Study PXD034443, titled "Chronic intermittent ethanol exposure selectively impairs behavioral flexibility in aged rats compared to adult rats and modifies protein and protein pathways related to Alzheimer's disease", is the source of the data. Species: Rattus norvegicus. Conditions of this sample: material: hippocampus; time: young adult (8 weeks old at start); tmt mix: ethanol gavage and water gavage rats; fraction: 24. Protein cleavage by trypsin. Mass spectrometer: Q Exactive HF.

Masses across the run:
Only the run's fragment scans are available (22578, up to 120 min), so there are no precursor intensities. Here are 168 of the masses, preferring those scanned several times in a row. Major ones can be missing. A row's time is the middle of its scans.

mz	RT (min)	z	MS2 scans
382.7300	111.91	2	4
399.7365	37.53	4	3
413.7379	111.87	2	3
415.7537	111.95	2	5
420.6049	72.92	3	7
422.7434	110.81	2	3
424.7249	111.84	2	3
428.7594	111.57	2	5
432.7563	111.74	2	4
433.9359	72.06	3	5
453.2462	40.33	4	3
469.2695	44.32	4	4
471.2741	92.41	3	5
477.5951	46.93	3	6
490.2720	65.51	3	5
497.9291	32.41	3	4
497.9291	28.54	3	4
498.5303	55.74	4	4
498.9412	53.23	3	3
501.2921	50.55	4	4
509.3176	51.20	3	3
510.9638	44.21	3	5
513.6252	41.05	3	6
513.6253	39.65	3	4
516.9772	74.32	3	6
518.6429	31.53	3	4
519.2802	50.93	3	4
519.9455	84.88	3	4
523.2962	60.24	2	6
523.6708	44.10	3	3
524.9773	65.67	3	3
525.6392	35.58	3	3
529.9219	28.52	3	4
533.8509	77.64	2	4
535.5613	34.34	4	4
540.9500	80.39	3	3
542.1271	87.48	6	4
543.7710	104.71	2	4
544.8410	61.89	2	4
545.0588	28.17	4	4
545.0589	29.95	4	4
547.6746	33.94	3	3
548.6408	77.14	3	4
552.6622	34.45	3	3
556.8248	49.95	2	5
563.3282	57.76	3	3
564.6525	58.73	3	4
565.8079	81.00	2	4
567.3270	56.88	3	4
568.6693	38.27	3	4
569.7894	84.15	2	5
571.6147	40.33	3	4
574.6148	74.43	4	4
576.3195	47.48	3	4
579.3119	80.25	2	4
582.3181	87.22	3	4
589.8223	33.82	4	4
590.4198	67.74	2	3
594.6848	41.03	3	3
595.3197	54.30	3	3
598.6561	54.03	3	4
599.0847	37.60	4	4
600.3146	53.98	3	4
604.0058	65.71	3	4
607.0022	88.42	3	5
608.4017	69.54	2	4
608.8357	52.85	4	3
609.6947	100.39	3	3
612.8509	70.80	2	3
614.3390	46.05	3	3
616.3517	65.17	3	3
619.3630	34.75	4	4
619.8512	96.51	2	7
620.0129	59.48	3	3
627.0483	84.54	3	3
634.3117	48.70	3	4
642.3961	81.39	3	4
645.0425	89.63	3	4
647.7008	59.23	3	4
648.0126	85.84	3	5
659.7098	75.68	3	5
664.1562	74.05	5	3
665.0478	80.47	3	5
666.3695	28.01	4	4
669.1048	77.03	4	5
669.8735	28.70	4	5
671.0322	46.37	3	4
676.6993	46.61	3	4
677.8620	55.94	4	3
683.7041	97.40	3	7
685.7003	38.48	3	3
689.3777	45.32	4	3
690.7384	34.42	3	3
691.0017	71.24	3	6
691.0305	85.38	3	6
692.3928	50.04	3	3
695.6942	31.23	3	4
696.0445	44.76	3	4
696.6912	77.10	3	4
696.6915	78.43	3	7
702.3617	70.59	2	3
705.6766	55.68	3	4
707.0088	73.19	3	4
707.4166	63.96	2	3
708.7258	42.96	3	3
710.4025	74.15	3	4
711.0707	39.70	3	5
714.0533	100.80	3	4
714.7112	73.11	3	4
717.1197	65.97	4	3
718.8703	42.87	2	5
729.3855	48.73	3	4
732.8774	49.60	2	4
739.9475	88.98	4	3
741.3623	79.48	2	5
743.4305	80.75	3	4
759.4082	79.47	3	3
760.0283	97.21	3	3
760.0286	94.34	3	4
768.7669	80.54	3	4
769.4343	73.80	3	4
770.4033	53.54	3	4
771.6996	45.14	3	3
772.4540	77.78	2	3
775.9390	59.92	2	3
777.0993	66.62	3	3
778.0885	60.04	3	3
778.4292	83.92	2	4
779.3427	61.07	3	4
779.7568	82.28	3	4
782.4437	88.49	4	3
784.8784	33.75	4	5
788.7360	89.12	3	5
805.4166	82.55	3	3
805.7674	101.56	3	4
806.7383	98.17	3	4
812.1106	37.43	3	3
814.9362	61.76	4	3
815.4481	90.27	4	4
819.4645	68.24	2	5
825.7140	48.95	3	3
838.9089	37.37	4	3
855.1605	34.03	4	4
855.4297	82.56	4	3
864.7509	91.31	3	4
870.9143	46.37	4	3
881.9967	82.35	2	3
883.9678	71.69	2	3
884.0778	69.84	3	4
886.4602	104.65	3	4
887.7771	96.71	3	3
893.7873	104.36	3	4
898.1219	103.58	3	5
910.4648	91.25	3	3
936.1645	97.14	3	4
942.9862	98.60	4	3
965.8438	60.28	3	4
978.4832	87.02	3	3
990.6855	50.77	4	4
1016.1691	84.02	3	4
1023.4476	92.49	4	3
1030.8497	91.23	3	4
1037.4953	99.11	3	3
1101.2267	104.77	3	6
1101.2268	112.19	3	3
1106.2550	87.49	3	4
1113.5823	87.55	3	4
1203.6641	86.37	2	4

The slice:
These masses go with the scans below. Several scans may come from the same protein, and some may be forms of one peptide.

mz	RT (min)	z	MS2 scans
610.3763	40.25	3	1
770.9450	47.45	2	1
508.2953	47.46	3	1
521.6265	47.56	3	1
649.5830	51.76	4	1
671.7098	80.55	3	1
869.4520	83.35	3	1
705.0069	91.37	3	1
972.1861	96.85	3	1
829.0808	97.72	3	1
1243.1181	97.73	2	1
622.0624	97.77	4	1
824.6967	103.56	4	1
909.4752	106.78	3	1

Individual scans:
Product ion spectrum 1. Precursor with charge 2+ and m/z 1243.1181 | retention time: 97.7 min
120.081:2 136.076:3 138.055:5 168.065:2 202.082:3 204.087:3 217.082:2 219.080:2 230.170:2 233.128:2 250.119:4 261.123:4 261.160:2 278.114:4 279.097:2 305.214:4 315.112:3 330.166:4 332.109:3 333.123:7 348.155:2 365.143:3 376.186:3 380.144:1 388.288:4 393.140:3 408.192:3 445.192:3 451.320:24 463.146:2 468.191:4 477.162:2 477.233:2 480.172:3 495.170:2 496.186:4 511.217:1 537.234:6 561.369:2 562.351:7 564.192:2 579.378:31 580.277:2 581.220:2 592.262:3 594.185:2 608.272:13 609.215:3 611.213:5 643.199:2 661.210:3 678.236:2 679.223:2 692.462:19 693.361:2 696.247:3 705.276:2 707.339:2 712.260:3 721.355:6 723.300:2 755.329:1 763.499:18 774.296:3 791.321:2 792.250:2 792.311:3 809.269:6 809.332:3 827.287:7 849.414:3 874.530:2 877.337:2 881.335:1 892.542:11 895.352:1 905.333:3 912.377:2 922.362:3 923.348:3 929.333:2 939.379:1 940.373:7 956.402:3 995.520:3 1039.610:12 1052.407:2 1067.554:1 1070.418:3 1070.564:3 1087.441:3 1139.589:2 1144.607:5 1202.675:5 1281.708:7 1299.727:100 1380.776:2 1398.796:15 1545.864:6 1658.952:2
Sequences that fit:
#1 MSNYDTDLFVPYFEAIQK(+304.21) - 0.99
Labelled peaks: 451.320 = y1, 579.378 = y2, 692.462 = y3, 763.499 = y4, 892.542 = y5, 1039.610 = y6, 1202.675 = y7, 1299.727 = y8, 1398.796 = y9, 1545.864 = y10, 1658.952 = y11, 995.520 = y14++, 219.080 = b2, 333.123 = b3, 496.186 = b4, 611.213 = b5, 712.260 = b6, 827.287 = b7, 940.373 = b8, 1087.441 = b9, 561.369 = y2-H2O, 562.351 = y2-NH3, 874.530 = y5-H2O, 1281.708 = y8-H2O, 1380.776 = y9-H2O, 315.112 = b3-H2O, 594.185 = b5-NH3, 922.362 = b8-H2O, 923.348 = b8-NH3, 1070.418 = b9-NH3, 468.191 = a4, 912.377 = a8, 202.082 = int(SN), 217.082 = int(DT), 233.128 = int(PY-CO), 250.119 = int(NY-CO), 261.123 = int(PY), 261.160 = int(LF), 278.114 = int(NY), 279.097 = int(YD), 330.166 = int(TDL), 332.109 = int(DTD), 348.155 = int(FEA), 365.143 = int(SNY), 376.186 = int(DLF), 380.144 = int(YDT), 393.140 = int(NYD), 408.192 = int(PYF), 445.192 = int(DTDL), 477.233 = int(TDLF), 480.172 = int(SNYD), 495.170 = int(YDTD), 511.217 = int(YFEA), 537.234 = int(PYFE), 608.272 = int(PYFEA), 721.355 = int(PYFEAI), 120.081 = imm(F), 136.076 = imm(Y), 305.214 = cleaved tag

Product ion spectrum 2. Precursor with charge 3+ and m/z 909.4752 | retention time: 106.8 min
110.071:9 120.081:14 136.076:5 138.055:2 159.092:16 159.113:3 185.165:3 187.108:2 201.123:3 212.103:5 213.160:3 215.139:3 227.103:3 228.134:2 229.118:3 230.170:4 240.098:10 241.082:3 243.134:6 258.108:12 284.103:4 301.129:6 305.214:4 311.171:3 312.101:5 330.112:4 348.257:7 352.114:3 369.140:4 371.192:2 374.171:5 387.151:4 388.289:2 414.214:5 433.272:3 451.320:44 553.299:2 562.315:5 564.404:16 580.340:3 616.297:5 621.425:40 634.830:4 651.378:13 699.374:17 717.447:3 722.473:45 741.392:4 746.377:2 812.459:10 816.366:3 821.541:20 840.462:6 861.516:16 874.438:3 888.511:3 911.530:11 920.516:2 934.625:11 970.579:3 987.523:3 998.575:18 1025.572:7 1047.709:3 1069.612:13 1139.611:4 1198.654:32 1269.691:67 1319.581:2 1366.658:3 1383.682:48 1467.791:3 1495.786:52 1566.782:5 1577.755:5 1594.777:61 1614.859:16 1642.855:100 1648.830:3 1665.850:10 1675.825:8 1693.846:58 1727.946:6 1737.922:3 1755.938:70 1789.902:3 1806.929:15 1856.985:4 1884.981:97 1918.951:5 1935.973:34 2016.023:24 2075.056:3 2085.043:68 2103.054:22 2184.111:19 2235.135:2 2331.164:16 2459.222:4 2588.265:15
Sequences that fit:
#1 (+304.21)-DAAHLVNQDDPNVLEIWNLVF - 0.99
Labelled peaks: 562.315 = b3, 699.374 = b4, 812.459 = b5, 911.530 = b6, 1025.572 = b7, 634.830 = b9++, 1383.682 = b10, 1594.777 = b12, 1693.846 = b13, 1806.929 = b14, 1935.973 = b15, 2235.135 = b17, 1366.658 = b10-NH3, 1577.755 = b12-NH3, 1675.825 = b13-H2O, 1789.902 = b14-NH3, 1918.951 = b15-NH3, 2331.164 = b18-H2O, 1566.782 = a12, 1665.850 = a13, 311.171 = int(PNV), 414.214 = int(IWN), 553.299 = int(PNVLE), 110.071 = imm(H), 120.081 = imm(F), 159.092 = imm(W), 305.214 = cleaved tag

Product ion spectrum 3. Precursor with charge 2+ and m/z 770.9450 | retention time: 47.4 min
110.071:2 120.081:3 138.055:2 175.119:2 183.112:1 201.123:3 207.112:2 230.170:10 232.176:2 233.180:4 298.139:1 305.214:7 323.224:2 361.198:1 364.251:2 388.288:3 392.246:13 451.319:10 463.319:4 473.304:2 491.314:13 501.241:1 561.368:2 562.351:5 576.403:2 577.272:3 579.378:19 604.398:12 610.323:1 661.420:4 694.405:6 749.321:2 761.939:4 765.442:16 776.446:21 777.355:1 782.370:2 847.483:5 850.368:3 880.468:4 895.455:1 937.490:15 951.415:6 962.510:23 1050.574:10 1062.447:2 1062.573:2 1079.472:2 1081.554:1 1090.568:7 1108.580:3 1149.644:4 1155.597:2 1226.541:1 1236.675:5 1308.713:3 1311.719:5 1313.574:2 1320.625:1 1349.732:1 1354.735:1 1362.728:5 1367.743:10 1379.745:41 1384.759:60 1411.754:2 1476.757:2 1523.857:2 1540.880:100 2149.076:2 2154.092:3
Sequences that fit:
#1 (+304.21)-SVLGDADQK(+304.21) - 0.99
Labelled peaks: 451.319 = y1, 579.378 = y2, 694.405 = y3, 765.442 = y4, 880.468 = y5, 937.490 = y6, 1050.574 = y7, 1149.644 = y8, 392.246 = b1, 491.314 = b2, 604.398 = b3, 661.420 = b4, 776.446 = b5, 847.483 = b6, 962.510 = b7, 1090.568 = b8, 561.368 = y2-H2O, 562.351 = y2-NH3, 473.304 = b2-H2O, 364.251 = a1, 463.319 = a2, 576.403 = a3, 1062.573 = a8, 761.939 = precursor-H2O++, 1540.880 = precursor, 305.214 = cleaved tag

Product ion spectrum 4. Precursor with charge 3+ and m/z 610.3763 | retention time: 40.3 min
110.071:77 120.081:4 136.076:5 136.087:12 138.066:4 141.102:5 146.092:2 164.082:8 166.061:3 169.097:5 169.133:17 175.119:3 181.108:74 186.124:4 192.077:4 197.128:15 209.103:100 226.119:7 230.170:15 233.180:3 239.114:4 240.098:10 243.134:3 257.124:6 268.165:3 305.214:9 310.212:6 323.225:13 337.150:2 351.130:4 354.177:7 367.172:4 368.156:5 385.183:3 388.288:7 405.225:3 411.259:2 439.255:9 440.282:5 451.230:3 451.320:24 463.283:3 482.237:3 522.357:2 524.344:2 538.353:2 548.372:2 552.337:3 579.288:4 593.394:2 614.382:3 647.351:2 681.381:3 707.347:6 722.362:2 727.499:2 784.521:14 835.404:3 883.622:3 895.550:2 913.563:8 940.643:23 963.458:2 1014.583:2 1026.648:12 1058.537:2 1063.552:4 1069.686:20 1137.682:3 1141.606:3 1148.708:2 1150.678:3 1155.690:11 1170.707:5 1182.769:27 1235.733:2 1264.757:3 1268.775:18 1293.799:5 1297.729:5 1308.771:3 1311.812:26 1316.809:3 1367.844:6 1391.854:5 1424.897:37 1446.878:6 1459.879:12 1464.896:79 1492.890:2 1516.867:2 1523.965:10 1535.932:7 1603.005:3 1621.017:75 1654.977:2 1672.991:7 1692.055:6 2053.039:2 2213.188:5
Sequences that fit:
#1 HAPVLELEGK(+304.21)K(+304.21) - 0.99
Labelled peaks: 451.320 = y1, 883.622 = y2, 940.643 = y3, 1069.686 = y4, 1182.769 = y5, 1311.812 = y6, 1424.897 = y7, 1523.965 = y8, 1621.017 = y9, 1692.055 = y10, 209.103 = b2, 405.225 = b4, 647.351 = b6, 1293.799 = y6-H2O, 1603.005 = y9-H2O, 181.108 = a2, 141.102 = int(AP-CO), 169.097 = int(AP), 169.133 = int(PV-CO), 197.128 = int(PV), 243.134 = int(LE), 268.165 = int(APV), 310.212 = int(PVL), 439.255 = int(PVLE), 552.337 = int(PVLEL), 681.381 = int(PVLELE), 110.071 = imm(H), 305.214 = cleaved tag

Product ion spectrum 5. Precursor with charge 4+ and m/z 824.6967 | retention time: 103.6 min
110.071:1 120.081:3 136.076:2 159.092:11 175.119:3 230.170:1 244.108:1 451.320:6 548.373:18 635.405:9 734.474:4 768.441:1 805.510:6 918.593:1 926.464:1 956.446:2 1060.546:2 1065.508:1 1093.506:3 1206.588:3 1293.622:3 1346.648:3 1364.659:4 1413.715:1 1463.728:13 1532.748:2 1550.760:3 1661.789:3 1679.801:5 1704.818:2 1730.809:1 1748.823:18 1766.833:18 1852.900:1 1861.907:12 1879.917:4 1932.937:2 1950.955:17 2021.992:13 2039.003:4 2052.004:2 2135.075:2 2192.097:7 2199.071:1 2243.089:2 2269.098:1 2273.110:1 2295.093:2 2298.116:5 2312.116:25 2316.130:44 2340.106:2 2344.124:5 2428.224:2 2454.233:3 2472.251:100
Sequences that fit:
#1 (+304.21)-GSDMFNHLSAVSESIAALGWIAVSPK(+304.21) - 0.99
Labelled peaks: 451.320 = y1, 548.373 = y2, 635.405 = y3, 734.474 = y4, 805.510 = y5, 918.593 = y6, 956.446 = b6, 1093.506 = b7, 1206.588 = b8, 1293.622 = b9, 1364.659 = b10, 1463.728 = b11, 1550.760 = b12, 1679.801 = b13, 1766.833 = b14, 1879.917 = b15, 1950.955 = b16, 2021.992 = b17, 2135.075 = b18, 2192.097 = b19, 1346.648 = b10-H2O, 1532.748 = b12-H2O, 1661.789 = b13-H2O, 1748.823 = b14-H2O, 1861.907 = b15-H2O, 1932.937 = b16-H2O, 1065.508 = a7, 244.108 = int(GW), 110.071 = imm(H), 120.081 = imm(F), 159.092 = imm(W)

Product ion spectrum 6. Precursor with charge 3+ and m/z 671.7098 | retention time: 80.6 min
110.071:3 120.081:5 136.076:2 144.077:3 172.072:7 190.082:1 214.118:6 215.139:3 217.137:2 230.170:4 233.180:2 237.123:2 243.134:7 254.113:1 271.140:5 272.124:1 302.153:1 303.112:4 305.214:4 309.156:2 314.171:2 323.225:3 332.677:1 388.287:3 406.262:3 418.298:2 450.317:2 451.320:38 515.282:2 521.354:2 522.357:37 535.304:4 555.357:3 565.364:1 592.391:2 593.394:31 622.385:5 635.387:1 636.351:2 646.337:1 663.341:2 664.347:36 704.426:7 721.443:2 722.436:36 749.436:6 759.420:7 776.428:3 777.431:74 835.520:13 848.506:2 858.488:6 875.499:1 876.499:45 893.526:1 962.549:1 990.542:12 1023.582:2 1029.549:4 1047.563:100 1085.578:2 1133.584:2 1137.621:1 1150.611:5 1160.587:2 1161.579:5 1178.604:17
Sequences that fit:
#1 (+304.21)-TEEIVNGMIEAAK(+304.21) - 0.99
Labelled peaks: 451.320 = y1, 522.357 = y2, 593.394 = y3, 722.436 = y4, 835.520 = y5, 1023.582 = y7, 1137.621 = y8, 406.262 = b1, 535.304 = b2, 664.347 = b3, 777.431 = b4, 876.499 = b5, 990.542 = b6, 1047.563 = b7, 1178.604 = b8, 704.426 = y4-H2O, 646.337 = b3-H2O, 759.420 = b4-H2O, 858.488 = b5-H2O, 1029.549 = b7-H2O, 1160.587 = b8-H2O, 1161.579 = b8-NH3, 636.351 = a3, 749.436 = a4, 848.506 = a5, 962.549 = a6, 1150.611 = a8, 144.077 = int(NG-CO), 172.072 = int(NG), 214.118 = int(VN), 215.139 = int(EI-CO), 243.134 = int(EI), 254.113 = int(EAA-H2O), 271.140 = int(VNG), 272.124 = int(EAA), 302.153 = int(GMI), 303.112 = int(NGM), 314.171 = int(IEA), 305.214 = cleaved tag

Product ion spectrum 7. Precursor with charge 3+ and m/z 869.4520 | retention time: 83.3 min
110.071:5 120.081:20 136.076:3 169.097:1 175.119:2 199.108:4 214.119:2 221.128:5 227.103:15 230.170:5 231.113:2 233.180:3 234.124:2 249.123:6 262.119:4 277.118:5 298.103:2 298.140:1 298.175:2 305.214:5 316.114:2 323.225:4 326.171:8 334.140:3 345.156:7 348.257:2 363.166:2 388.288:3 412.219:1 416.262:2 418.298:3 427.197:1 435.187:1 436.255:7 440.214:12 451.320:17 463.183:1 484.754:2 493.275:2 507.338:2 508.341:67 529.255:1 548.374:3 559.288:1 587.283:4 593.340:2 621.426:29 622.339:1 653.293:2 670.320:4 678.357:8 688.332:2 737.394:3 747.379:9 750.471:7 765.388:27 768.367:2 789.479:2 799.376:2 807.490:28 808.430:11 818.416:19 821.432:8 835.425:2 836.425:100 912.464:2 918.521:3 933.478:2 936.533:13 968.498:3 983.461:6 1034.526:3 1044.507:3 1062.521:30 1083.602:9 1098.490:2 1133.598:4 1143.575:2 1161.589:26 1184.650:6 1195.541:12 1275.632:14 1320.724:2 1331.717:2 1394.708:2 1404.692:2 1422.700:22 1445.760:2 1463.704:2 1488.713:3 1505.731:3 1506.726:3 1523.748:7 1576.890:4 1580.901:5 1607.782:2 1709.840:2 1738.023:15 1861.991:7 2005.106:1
Sequences that fit:
#1 (+304.21)-MGQGSAPEVNFTFEGEIGK(+304.21) - 0.99
Labelled peaks: 451.320 = y1, 508.341 = y2, 621.426 = y3, 750.471 = y4, 807.490 = y5, 936.533 = y6, 1083.602 = y7, 1184.650 = y8, 1331.717 = y9, 1445.760 = y10, 436.255 = b1, 493.275 = b2, 678.357 = b4, 765.388 = b5, 836.425 = b6, 933.478 = b7, 1062.521 = b8, 1161.589 = b9, 1275.632 = b10, 1422.700 = b11, 1523.748 = b12, 789.479 = y5-H2O, 918.521 = y6-H2O, 747.379 = b5-H2O, 818.416 = b6-H2O, 1044.507 = b8-H2O, 1143.575 = b9-H2O, 1404.692 = b11-H2O, 1505.731 = b12-H2O, 1506.726 = b12-NH3, 593.340 = a3, 737.394 = a5, 808.430 = a6, 1034.526 = a8, 1133.598 = a9, 1394.708 = a11, 169.097 = int(AP), 199.108 = int(PE-CO), 214.119 = int(VN), 221.128 = int(FT-CO), 227.103 = int(PE), 231.113 = int(FT-H2O), 234.124 = int(NF-CO), 249.123 = int(FT), 262.119 = int(NF), 277.118 = int(FE), 298.103 = int(EGE-H2O), 298.140 = int(APE), 316.114 = int(EGE), 326.171 = int(PEV), 334.140 = int(FEG), 345.156 = int(NFT-H2O), 363.166 = int(NFT), 435.187 = int(TFEG), 440.214 = int(PEVN), 463.183 = int(FEGE), 587.283 = int(PEVNF), 688.332 = int(PEVNFT), 120.081 = imm(F), 305.214 = cleaved tag

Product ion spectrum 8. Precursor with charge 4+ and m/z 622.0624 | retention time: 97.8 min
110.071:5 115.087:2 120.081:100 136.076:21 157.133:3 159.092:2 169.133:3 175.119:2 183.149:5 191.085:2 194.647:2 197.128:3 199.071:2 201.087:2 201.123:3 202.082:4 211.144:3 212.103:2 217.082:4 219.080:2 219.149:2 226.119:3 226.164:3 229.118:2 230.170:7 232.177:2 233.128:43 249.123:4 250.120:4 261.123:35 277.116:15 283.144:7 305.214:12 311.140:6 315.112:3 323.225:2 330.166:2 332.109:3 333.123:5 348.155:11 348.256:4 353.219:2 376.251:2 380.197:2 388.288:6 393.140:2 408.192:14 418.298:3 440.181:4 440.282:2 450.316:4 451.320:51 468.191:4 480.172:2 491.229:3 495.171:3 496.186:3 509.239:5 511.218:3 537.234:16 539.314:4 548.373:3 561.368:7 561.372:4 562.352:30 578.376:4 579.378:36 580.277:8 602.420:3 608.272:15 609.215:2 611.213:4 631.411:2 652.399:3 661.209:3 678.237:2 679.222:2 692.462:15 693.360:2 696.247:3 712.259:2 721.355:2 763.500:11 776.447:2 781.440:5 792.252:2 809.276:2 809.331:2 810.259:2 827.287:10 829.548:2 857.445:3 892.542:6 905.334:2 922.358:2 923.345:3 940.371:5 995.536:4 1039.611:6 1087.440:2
The same neutral mass as scan 1, in a different charge state and at about the same time. Recurring here: that scan's b9, y1, y2, y3, y4, y5, y6 and y14++.
Sequences that fit:
#1 MSNYDTDLFVPYFEAIQK(+304.21) - 0.99
Labelled peaks: 451.320 = y1, 226.164 = y1++, 579.378 = y2, 692.462 = y3, 763.500 = y4, 892.542 = y5, 1039.611 = y6, 995.536 = y14++, 219.080 = b2, 333.123 = b3, 496.186 = b4, 611.213 = b5, 712.259 = b6, 827.287 = b7, 940.371 = b8, 1087.440 = b9, 561.368 = y2-H2O, 562.352 = y2-NH3, 315.112 = b3-H2O, 809.276 = b7-H2O, 810.259 = b7-NH3, 922.358 = b8-H2O, 923.345 = b8-NH3, 191.085 = a2, 468.191 = a4, 169.133 = int(VP-CO), 197.128 = int(VP), 199.071 = int(DT-H2O), 201.087 = int(EA), 201.123 = int(DL-CO), 202.082 = int(SN), 217.082 = int(DT), 229.118 = int(DL), 233.128 = int(PY-CO), 249.123 = int(FE-CO), 261.123 = int(PY), 277.116 = int(FE), 283.144 = int(YF-CO), 311.140 = int(YF), 330.166 = int(TDL), 332.109 = int(DTD), 348.155 = int(FEA), 393.140 = int(NYD), 408.192 = int(PYF), 440.181 = int(YFE), 480.172 = int(SNYD), 495.171 = int(YDTD), 511.218 = int(YFEA), 537.234 = int(PYFE), 608.272 = int(PYFEA), 721.355 = int(PYFEAI), 120.081 = imm(F), 136.076 = imm(Y), 305.214 = cleaved tag

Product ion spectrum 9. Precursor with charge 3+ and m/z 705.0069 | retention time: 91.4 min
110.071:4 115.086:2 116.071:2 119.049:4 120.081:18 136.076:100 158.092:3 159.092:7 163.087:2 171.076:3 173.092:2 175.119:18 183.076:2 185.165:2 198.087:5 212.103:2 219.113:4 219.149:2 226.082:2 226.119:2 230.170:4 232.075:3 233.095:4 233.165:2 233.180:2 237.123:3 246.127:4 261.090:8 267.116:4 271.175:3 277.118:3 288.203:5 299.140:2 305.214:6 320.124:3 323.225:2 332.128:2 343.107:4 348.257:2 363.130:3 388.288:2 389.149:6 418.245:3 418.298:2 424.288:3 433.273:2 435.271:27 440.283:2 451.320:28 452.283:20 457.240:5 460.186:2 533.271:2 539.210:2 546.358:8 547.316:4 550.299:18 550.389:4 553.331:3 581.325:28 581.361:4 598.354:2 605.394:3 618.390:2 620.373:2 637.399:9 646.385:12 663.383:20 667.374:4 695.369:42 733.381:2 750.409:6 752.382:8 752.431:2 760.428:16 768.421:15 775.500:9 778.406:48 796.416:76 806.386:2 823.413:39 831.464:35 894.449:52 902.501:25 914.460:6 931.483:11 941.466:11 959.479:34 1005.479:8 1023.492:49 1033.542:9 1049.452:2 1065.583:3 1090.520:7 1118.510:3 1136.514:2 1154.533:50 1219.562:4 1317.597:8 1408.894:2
Sequences that fit:
#1 (+304.21)-FENTYMEAC(+57.02)LDFIR - 0.99
Labelled peaks: 175.119 = y1, 288.203 = y2, 435.271 = y3, 550.299 = y4, 663.383 = y5, 823.413 = y6, 894.449 = y7, 1023.492 = y8, 1154.533 = y9, 1317.597 = y10, 452.283 = b1, 581.325 = b2, 695.369 = b3, 796.416 = b4, 959.479 = b5, 1090.520 = b6, 1219.562 = b7, 158.092 = y1-NH3, 271.175 = y2-NH3, 418.245 = y3-NH3, 533.271 = y4-NH3, 806.386 = y6-NH3, 1005.479 = y8-H2O, 1136.514 = y9-H2O, 778.406 = b4-H2O, 941.466 = b5-H2O, 424.288 = a1, 553.331 = a2, 667.374 = a3, 768.421 = a4, 931.483 = a5, 232.075 = int(AC(+57.02)), 233.095 = int(ME-CO), 261.090 = int(ME), 332.128 = int(MEA), 389.149 = int(C(+57.02)LD), 460.186 = int(AC(+57.02)LD), 120.081 = imm(F), 136.076 = imm(Y), 305.214 = cleaved tag

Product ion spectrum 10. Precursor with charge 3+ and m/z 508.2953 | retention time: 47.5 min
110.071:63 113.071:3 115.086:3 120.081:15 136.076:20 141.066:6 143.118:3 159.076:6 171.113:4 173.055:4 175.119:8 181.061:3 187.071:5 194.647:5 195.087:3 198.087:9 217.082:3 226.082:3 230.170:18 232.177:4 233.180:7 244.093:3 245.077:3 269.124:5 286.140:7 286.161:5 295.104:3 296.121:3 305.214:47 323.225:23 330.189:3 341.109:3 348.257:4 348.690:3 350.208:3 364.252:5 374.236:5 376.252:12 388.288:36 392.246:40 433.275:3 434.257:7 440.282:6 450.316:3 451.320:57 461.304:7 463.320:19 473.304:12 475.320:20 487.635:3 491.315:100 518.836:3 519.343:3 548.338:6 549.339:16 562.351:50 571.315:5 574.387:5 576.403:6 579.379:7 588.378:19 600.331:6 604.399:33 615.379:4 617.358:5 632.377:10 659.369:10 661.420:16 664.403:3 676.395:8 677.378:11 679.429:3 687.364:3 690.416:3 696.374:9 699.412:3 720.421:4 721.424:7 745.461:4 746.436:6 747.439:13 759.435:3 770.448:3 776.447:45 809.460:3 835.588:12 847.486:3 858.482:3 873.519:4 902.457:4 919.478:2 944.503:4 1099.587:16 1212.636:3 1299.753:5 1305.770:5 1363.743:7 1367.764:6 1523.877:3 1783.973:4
Relative to scan 3, the neutral mass is about 18.01 Da lighter. Shared peaks include that scan's b1, b2, b3, b4, b5, b6, y1 and y2. Shifted by that mass: that scan's b7 to 944.503, y3 to 676.395, y4 to 747.439, y6 to 919.478.
Sequences that fit:
#1 (+304.21)-SVLGDAD(-18.01)QK(+304.21) - 0.90
Labelled peaks: 451.320 = y1, 579.379 = y2, 676.395 = y3, 747.439 = y4, 919.478 = y6, 392.246 = b1, 491.315 = b2, 604.399 = b3, 661.420 = b4, 776.447 = b5, 847.486 = b6, 944.503 = b7, 562.351 = y2-NH3, 659.369 = y3-NH3, 330.189 = y3-NH3++, 902.457 = y6-NH3, 473.304 = b2-H2O, 364.252 = a1, 463.320 = a2, 576.403 = a3, 143.118 = int(LG-CO), 159.076 = int(DA-CO), 171.113 = int(LG), 173.055 = int(GD), 187.071 = int(DA), 198.087 = int(D(-18.01)Q-CO), 226.082 = int(D(-18.01)Q), 244.093 = int(GDA), 286.140 = int(LGD), 341.109 = int(GDAD(-18.01)), 305.214 = cleaved tag

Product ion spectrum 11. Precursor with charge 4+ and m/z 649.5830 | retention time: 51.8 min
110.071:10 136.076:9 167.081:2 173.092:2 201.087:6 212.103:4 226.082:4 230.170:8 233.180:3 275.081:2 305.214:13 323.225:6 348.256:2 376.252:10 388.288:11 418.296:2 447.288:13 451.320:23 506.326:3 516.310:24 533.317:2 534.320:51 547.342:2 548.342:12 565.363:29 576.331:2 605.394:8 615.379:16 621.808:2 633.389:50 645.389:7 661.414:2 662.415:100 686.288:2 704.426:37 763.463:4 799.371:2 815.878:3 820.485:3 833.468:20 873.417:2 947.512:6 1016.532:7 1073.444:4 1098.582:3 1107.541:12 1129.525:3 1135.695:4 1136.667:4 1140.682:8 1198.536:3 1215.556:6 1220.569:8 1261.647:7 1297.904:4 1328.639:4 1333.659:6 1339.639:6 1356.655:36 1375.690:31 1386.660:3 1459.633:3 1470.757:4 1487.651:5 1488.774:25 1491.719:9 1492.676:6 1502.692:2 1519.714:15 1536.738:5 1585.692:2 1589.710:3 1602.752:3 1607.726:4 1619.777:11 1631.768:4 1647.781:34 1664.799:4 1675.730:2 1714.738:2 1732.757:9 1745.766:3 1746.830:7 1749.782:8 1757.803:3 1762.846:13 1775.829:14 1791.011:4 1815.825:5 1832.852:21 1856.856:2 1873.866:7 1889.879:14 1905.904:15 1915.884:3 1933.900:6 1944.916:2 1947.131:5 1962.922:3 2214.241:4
Sequences that fit: no peptide assigned

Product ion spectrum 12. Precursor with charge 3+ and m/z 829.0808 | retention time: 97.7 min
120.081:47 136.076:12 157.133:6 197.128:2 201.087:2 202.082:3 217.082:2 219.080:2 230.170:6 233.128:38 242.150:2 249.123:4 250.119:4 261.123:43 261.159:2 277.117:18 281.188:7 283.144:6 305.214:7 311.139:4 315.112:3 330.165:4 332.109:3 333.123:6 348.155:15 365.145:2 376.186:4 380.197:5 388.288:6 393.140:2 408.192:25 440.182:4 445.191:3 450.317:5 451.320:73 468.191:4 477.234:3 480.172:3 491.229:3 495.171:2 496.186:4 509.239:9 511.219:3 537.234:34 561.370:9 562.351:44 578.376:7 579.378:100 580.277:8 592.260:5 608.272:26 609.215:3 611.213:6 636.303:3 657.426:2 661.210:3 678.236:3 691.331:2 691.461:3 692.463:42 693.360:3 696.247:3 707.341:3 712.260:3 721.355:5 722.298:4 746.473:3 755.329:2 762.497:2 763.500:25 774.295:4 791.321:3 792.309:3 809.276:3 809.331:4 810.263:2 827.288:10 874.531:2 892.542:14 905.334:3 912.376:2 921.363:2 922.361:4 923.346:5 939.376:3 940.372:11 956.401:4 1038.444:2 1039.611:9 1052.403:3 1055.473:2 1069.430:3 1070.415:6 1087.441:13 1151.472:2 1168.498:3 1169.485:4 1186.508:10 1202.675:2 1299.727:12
Same neutral mass as scan 8, at another charge and at about the same time. Recurring here: that scan's b8, b9, y1, y2, y3, y4, y5 and y6.
Sequences that fit:
#1 MSNYDTDLFVPYFEAIQK(+304.21) - 0.99
Labelled peaks: 451.320 = y1, 579.378 = y2, 692.463 = y3, 763.500 = y4, 892.542 = y5, 1039.611 = y6, 1202.675 = y7, 1299.727 = y8, 219.080 = b2, 333.123 = b3, 496.186 = b4, 611.213 = b5, 712.260 = b6, 827.288 = b7, 940.372 = b8, 1087.441 = b9, 1186.508 = b10, 561.370 = y2-H2O, 562.351 = y2-NH3, 746.473 = y4-NH3, 874.531 = y5-H2O, 315.112 = b3-H2O, 809.276 = b7-H2O, 810.263 = b7-NH3, 922.361 = b8-H2O, 923.346 = b8-NH3, 1069.430 = b9-H2O, 1070.415 = b9-NH3, 1168.498 = b10-H2O, 1169.485 = b10-NH3, 468.191 = a4, 912.376 = a8, 197.128 = int(VP), 201.087 = int(EA), 202.082 = int(SN), 217.082 = int(DT), 233.128 = int(PY-CO), 242.150 = int(IQ), 249.123 = int(FE-CO), 261.123 = int(PY), 261.159 = int(LF), 277.117 = int(FE), 283.144 = int(YF-CO), 311.139 = int(YF), 330.165 = int(TDL), 332.109 = int(DTD), 348.155 = int(FEA), 365.145 = int(SNY), 376.186 = int(DLF), 393.140 = int(NYD), 408.192 = int(PYF), 440.182 = int(YFE), 445.191 = int(DTDL), 477.234 = int(TDLF), 480.172 = int(SNYD), 495.171 = int(YDTD), 511.219 = int(YFEA), 537.234 = int(PYFE), 608.272 = int(PYFEA), 721.355 = int(PYFEAI), 120.081 = imm(F), 136.076 = imm(Y), 305.214 = cleaved tag

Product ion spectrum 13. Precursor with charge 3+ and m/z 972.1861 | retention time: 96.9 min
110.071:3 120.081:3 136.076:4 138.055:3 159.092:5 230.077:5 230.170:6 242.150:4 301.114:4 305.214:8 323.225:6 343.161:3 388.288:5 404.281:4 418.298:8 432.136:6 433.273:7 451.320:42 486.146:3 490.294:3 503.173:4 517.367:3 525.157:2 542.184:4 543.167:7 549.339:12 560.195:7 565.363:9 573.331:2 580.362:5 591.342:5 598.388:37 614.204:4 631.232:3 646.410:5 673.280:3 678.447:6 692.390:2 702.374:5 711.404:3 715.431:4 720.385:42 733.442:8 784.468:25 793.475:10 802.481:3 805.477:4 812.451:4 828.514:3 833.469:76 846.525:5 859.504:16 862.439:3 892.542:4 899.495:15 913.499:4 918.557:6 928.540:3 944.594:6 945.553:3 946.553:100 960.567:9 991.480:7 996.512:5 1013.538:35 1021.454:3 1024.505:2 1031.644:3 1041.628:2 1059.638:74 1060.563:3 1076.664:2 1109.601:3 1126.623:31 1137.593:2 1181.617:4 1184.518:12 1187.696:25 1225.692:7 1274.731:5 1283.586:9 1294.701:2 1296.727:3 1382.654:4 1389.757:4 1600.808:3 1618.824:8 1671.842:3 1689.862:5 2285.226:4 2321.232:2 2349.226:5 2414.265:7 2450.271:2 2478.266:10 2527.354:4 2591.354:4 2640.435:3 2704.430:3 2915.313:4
Sequences that fit:
#1 (+304.21)-QGTELLIQSDNDAVINDWFK(+304.21) - 0.99
Labelled peaks: 451.320 = y1, 598.388 = y2, 784.468 = y3, 899.495 = y4, 1013.538 = y5, 1126.623 = y6, 1225.692 = y7, 1296.727 = y8, 433.273 = b1, 490.294 = b2, 591.342 = b3, 720.385 = b4, 833.469 = b5, 946.553 = b6, 1059.638 = b7, 1187.696 = b8, 1274.731 = b9, 1389.757 = b10, 1618.824 = b12, 1689.862 = b13, 996.512 = y5-NH3, 1109.601 = y6-NH3, 573.331 = b3-H2O, 702.374 = b4-H2O, 928.540 = b6-H2O, 1041.628 = b7-H2O, 1600.808 = b12-H2O, 1671.842 = b13-H2O, 692.390 = a4, 805.477 = a5, 918.557 = a6, 1031.644 = a7, 230.077 = int(DN), 242.150 = int(IQ), 301.114 = int(NDA), 343.161 = int(IND), 432.136 = int(SDND), 120.081 = imm(F), 159.092 = imm(W), 305.214 = cleaved tag

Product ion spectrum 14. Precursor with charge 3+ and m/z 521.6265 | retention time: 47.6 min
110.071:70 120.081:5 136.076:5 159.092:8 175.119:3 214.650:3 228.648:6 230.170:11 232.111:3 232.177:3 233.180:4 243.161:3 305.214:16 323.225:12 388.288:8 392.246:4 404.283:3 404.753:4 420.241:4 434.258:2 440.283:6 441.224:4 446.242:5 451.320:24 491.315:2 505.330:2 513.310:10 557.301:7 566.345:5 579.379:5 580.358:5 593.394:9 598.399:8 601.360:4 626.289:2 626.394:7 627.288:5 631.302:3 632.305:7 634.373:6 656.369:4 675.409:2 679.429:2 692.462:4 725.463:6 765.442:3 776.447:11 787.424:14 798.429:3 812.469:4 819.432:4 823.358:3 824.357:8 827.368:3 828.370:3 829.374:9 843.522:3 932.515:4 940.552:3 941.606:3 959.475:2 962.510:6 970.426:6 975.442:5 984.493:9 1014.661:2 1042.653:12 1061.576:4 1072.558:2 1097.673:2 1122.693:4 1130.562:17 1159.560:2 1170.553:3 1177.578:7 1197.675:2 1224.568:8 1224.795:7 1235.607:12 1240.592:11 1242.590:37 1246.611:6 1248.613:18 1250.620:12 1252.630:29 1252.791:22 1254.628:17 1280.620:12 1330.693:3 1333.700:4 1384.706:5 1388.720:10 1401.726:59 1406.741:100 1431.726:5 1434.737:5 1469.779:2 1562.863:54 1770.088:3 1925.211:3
Sequences that fit:
#1 (+304.21)-SVLGDADQK(+304.21) with a sodium ion in place of a proton (+21.982 Da) (unlocalised) - 0.40
Labelled peaks: 451.320 = y1, 579.379 = y2, 787.424 = y4, 959.475 = y6, 1072.558 = y7, 392.246 = b1, 491.315 = b2, 776.447 = b5, 984.493 = b7, 1562.863 = precursor, 305.214 = cleaved tag

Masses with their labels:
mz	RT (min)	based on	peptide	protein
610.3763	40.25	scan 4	HAPVLELEGK(+304.21)K(+304.21)	Cap2
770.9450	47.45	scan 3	(+304.21)-SVLGDADQK(+304.21)	Aars1
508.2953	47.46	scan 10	(+304.21)-SVLGDAD(-18.01)QK(+304.21)	Aars1
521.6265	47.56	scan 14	(+304.21)-SVLGDADQK(+304.21) and a sodium ion in place of a proton (+21.982 Da), position not fixed by the fragments (only a guess)	Aars1, if the peptide is right
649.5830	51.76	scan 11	unassigned	-
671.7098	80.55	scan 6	(+304.21)-TEEIVNGMIEAAK(+304.21)	Aars1
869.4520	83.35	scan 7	(+304.21)-MGQGSAPEVNFTFEGEIGK(+304.21)	Lxn
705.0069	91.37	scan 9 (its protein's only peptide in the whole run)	(+304.21)-FENTYMEAC(+57.02)LDFIR	Pank4 (rests on one peptide)
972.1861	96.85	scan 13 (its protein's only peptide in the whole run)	(+304.21)-QGTELLIQSDNDAVINDWFK(+304.21)	Arhgap12 (rests on one peptide)
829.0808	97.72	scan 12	MSNYDTDLFVPYFEAIQK(+304.21)	Aars1
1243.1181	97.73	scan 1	MSNYDTDLFVPYFEAIQK(+304.21)	Aars1
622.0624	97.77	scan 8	MSNYDTDLFVPYFEAIQK(+304.21)	Aars1
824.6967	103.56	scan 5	(+304.21)-GSDMFNHLSAVSESIAALGWIAVSPK(+304.21)	Cap2
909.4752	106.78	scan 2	(+304.21)-DAAHLVNQDDPNVLEIWNLVF	Aars1

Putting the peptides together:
- Scans 1, 2, 3, 6, 8, 10 and 12: 4 peptides of Alanine--tRNA ligase, cytoplasmic (Aars1, P50475). These scans cover residues 199-219, 255-272, 617-625 and 652-664 of its 968 residues. Scan 14 may belong here too.
- Scans 4 and 5: 2 peptides of Adenylyl cyclase-associated protein 2 (Cap2, P52481). These scans cover residues 127-152 and 321-331 of its 477 residues.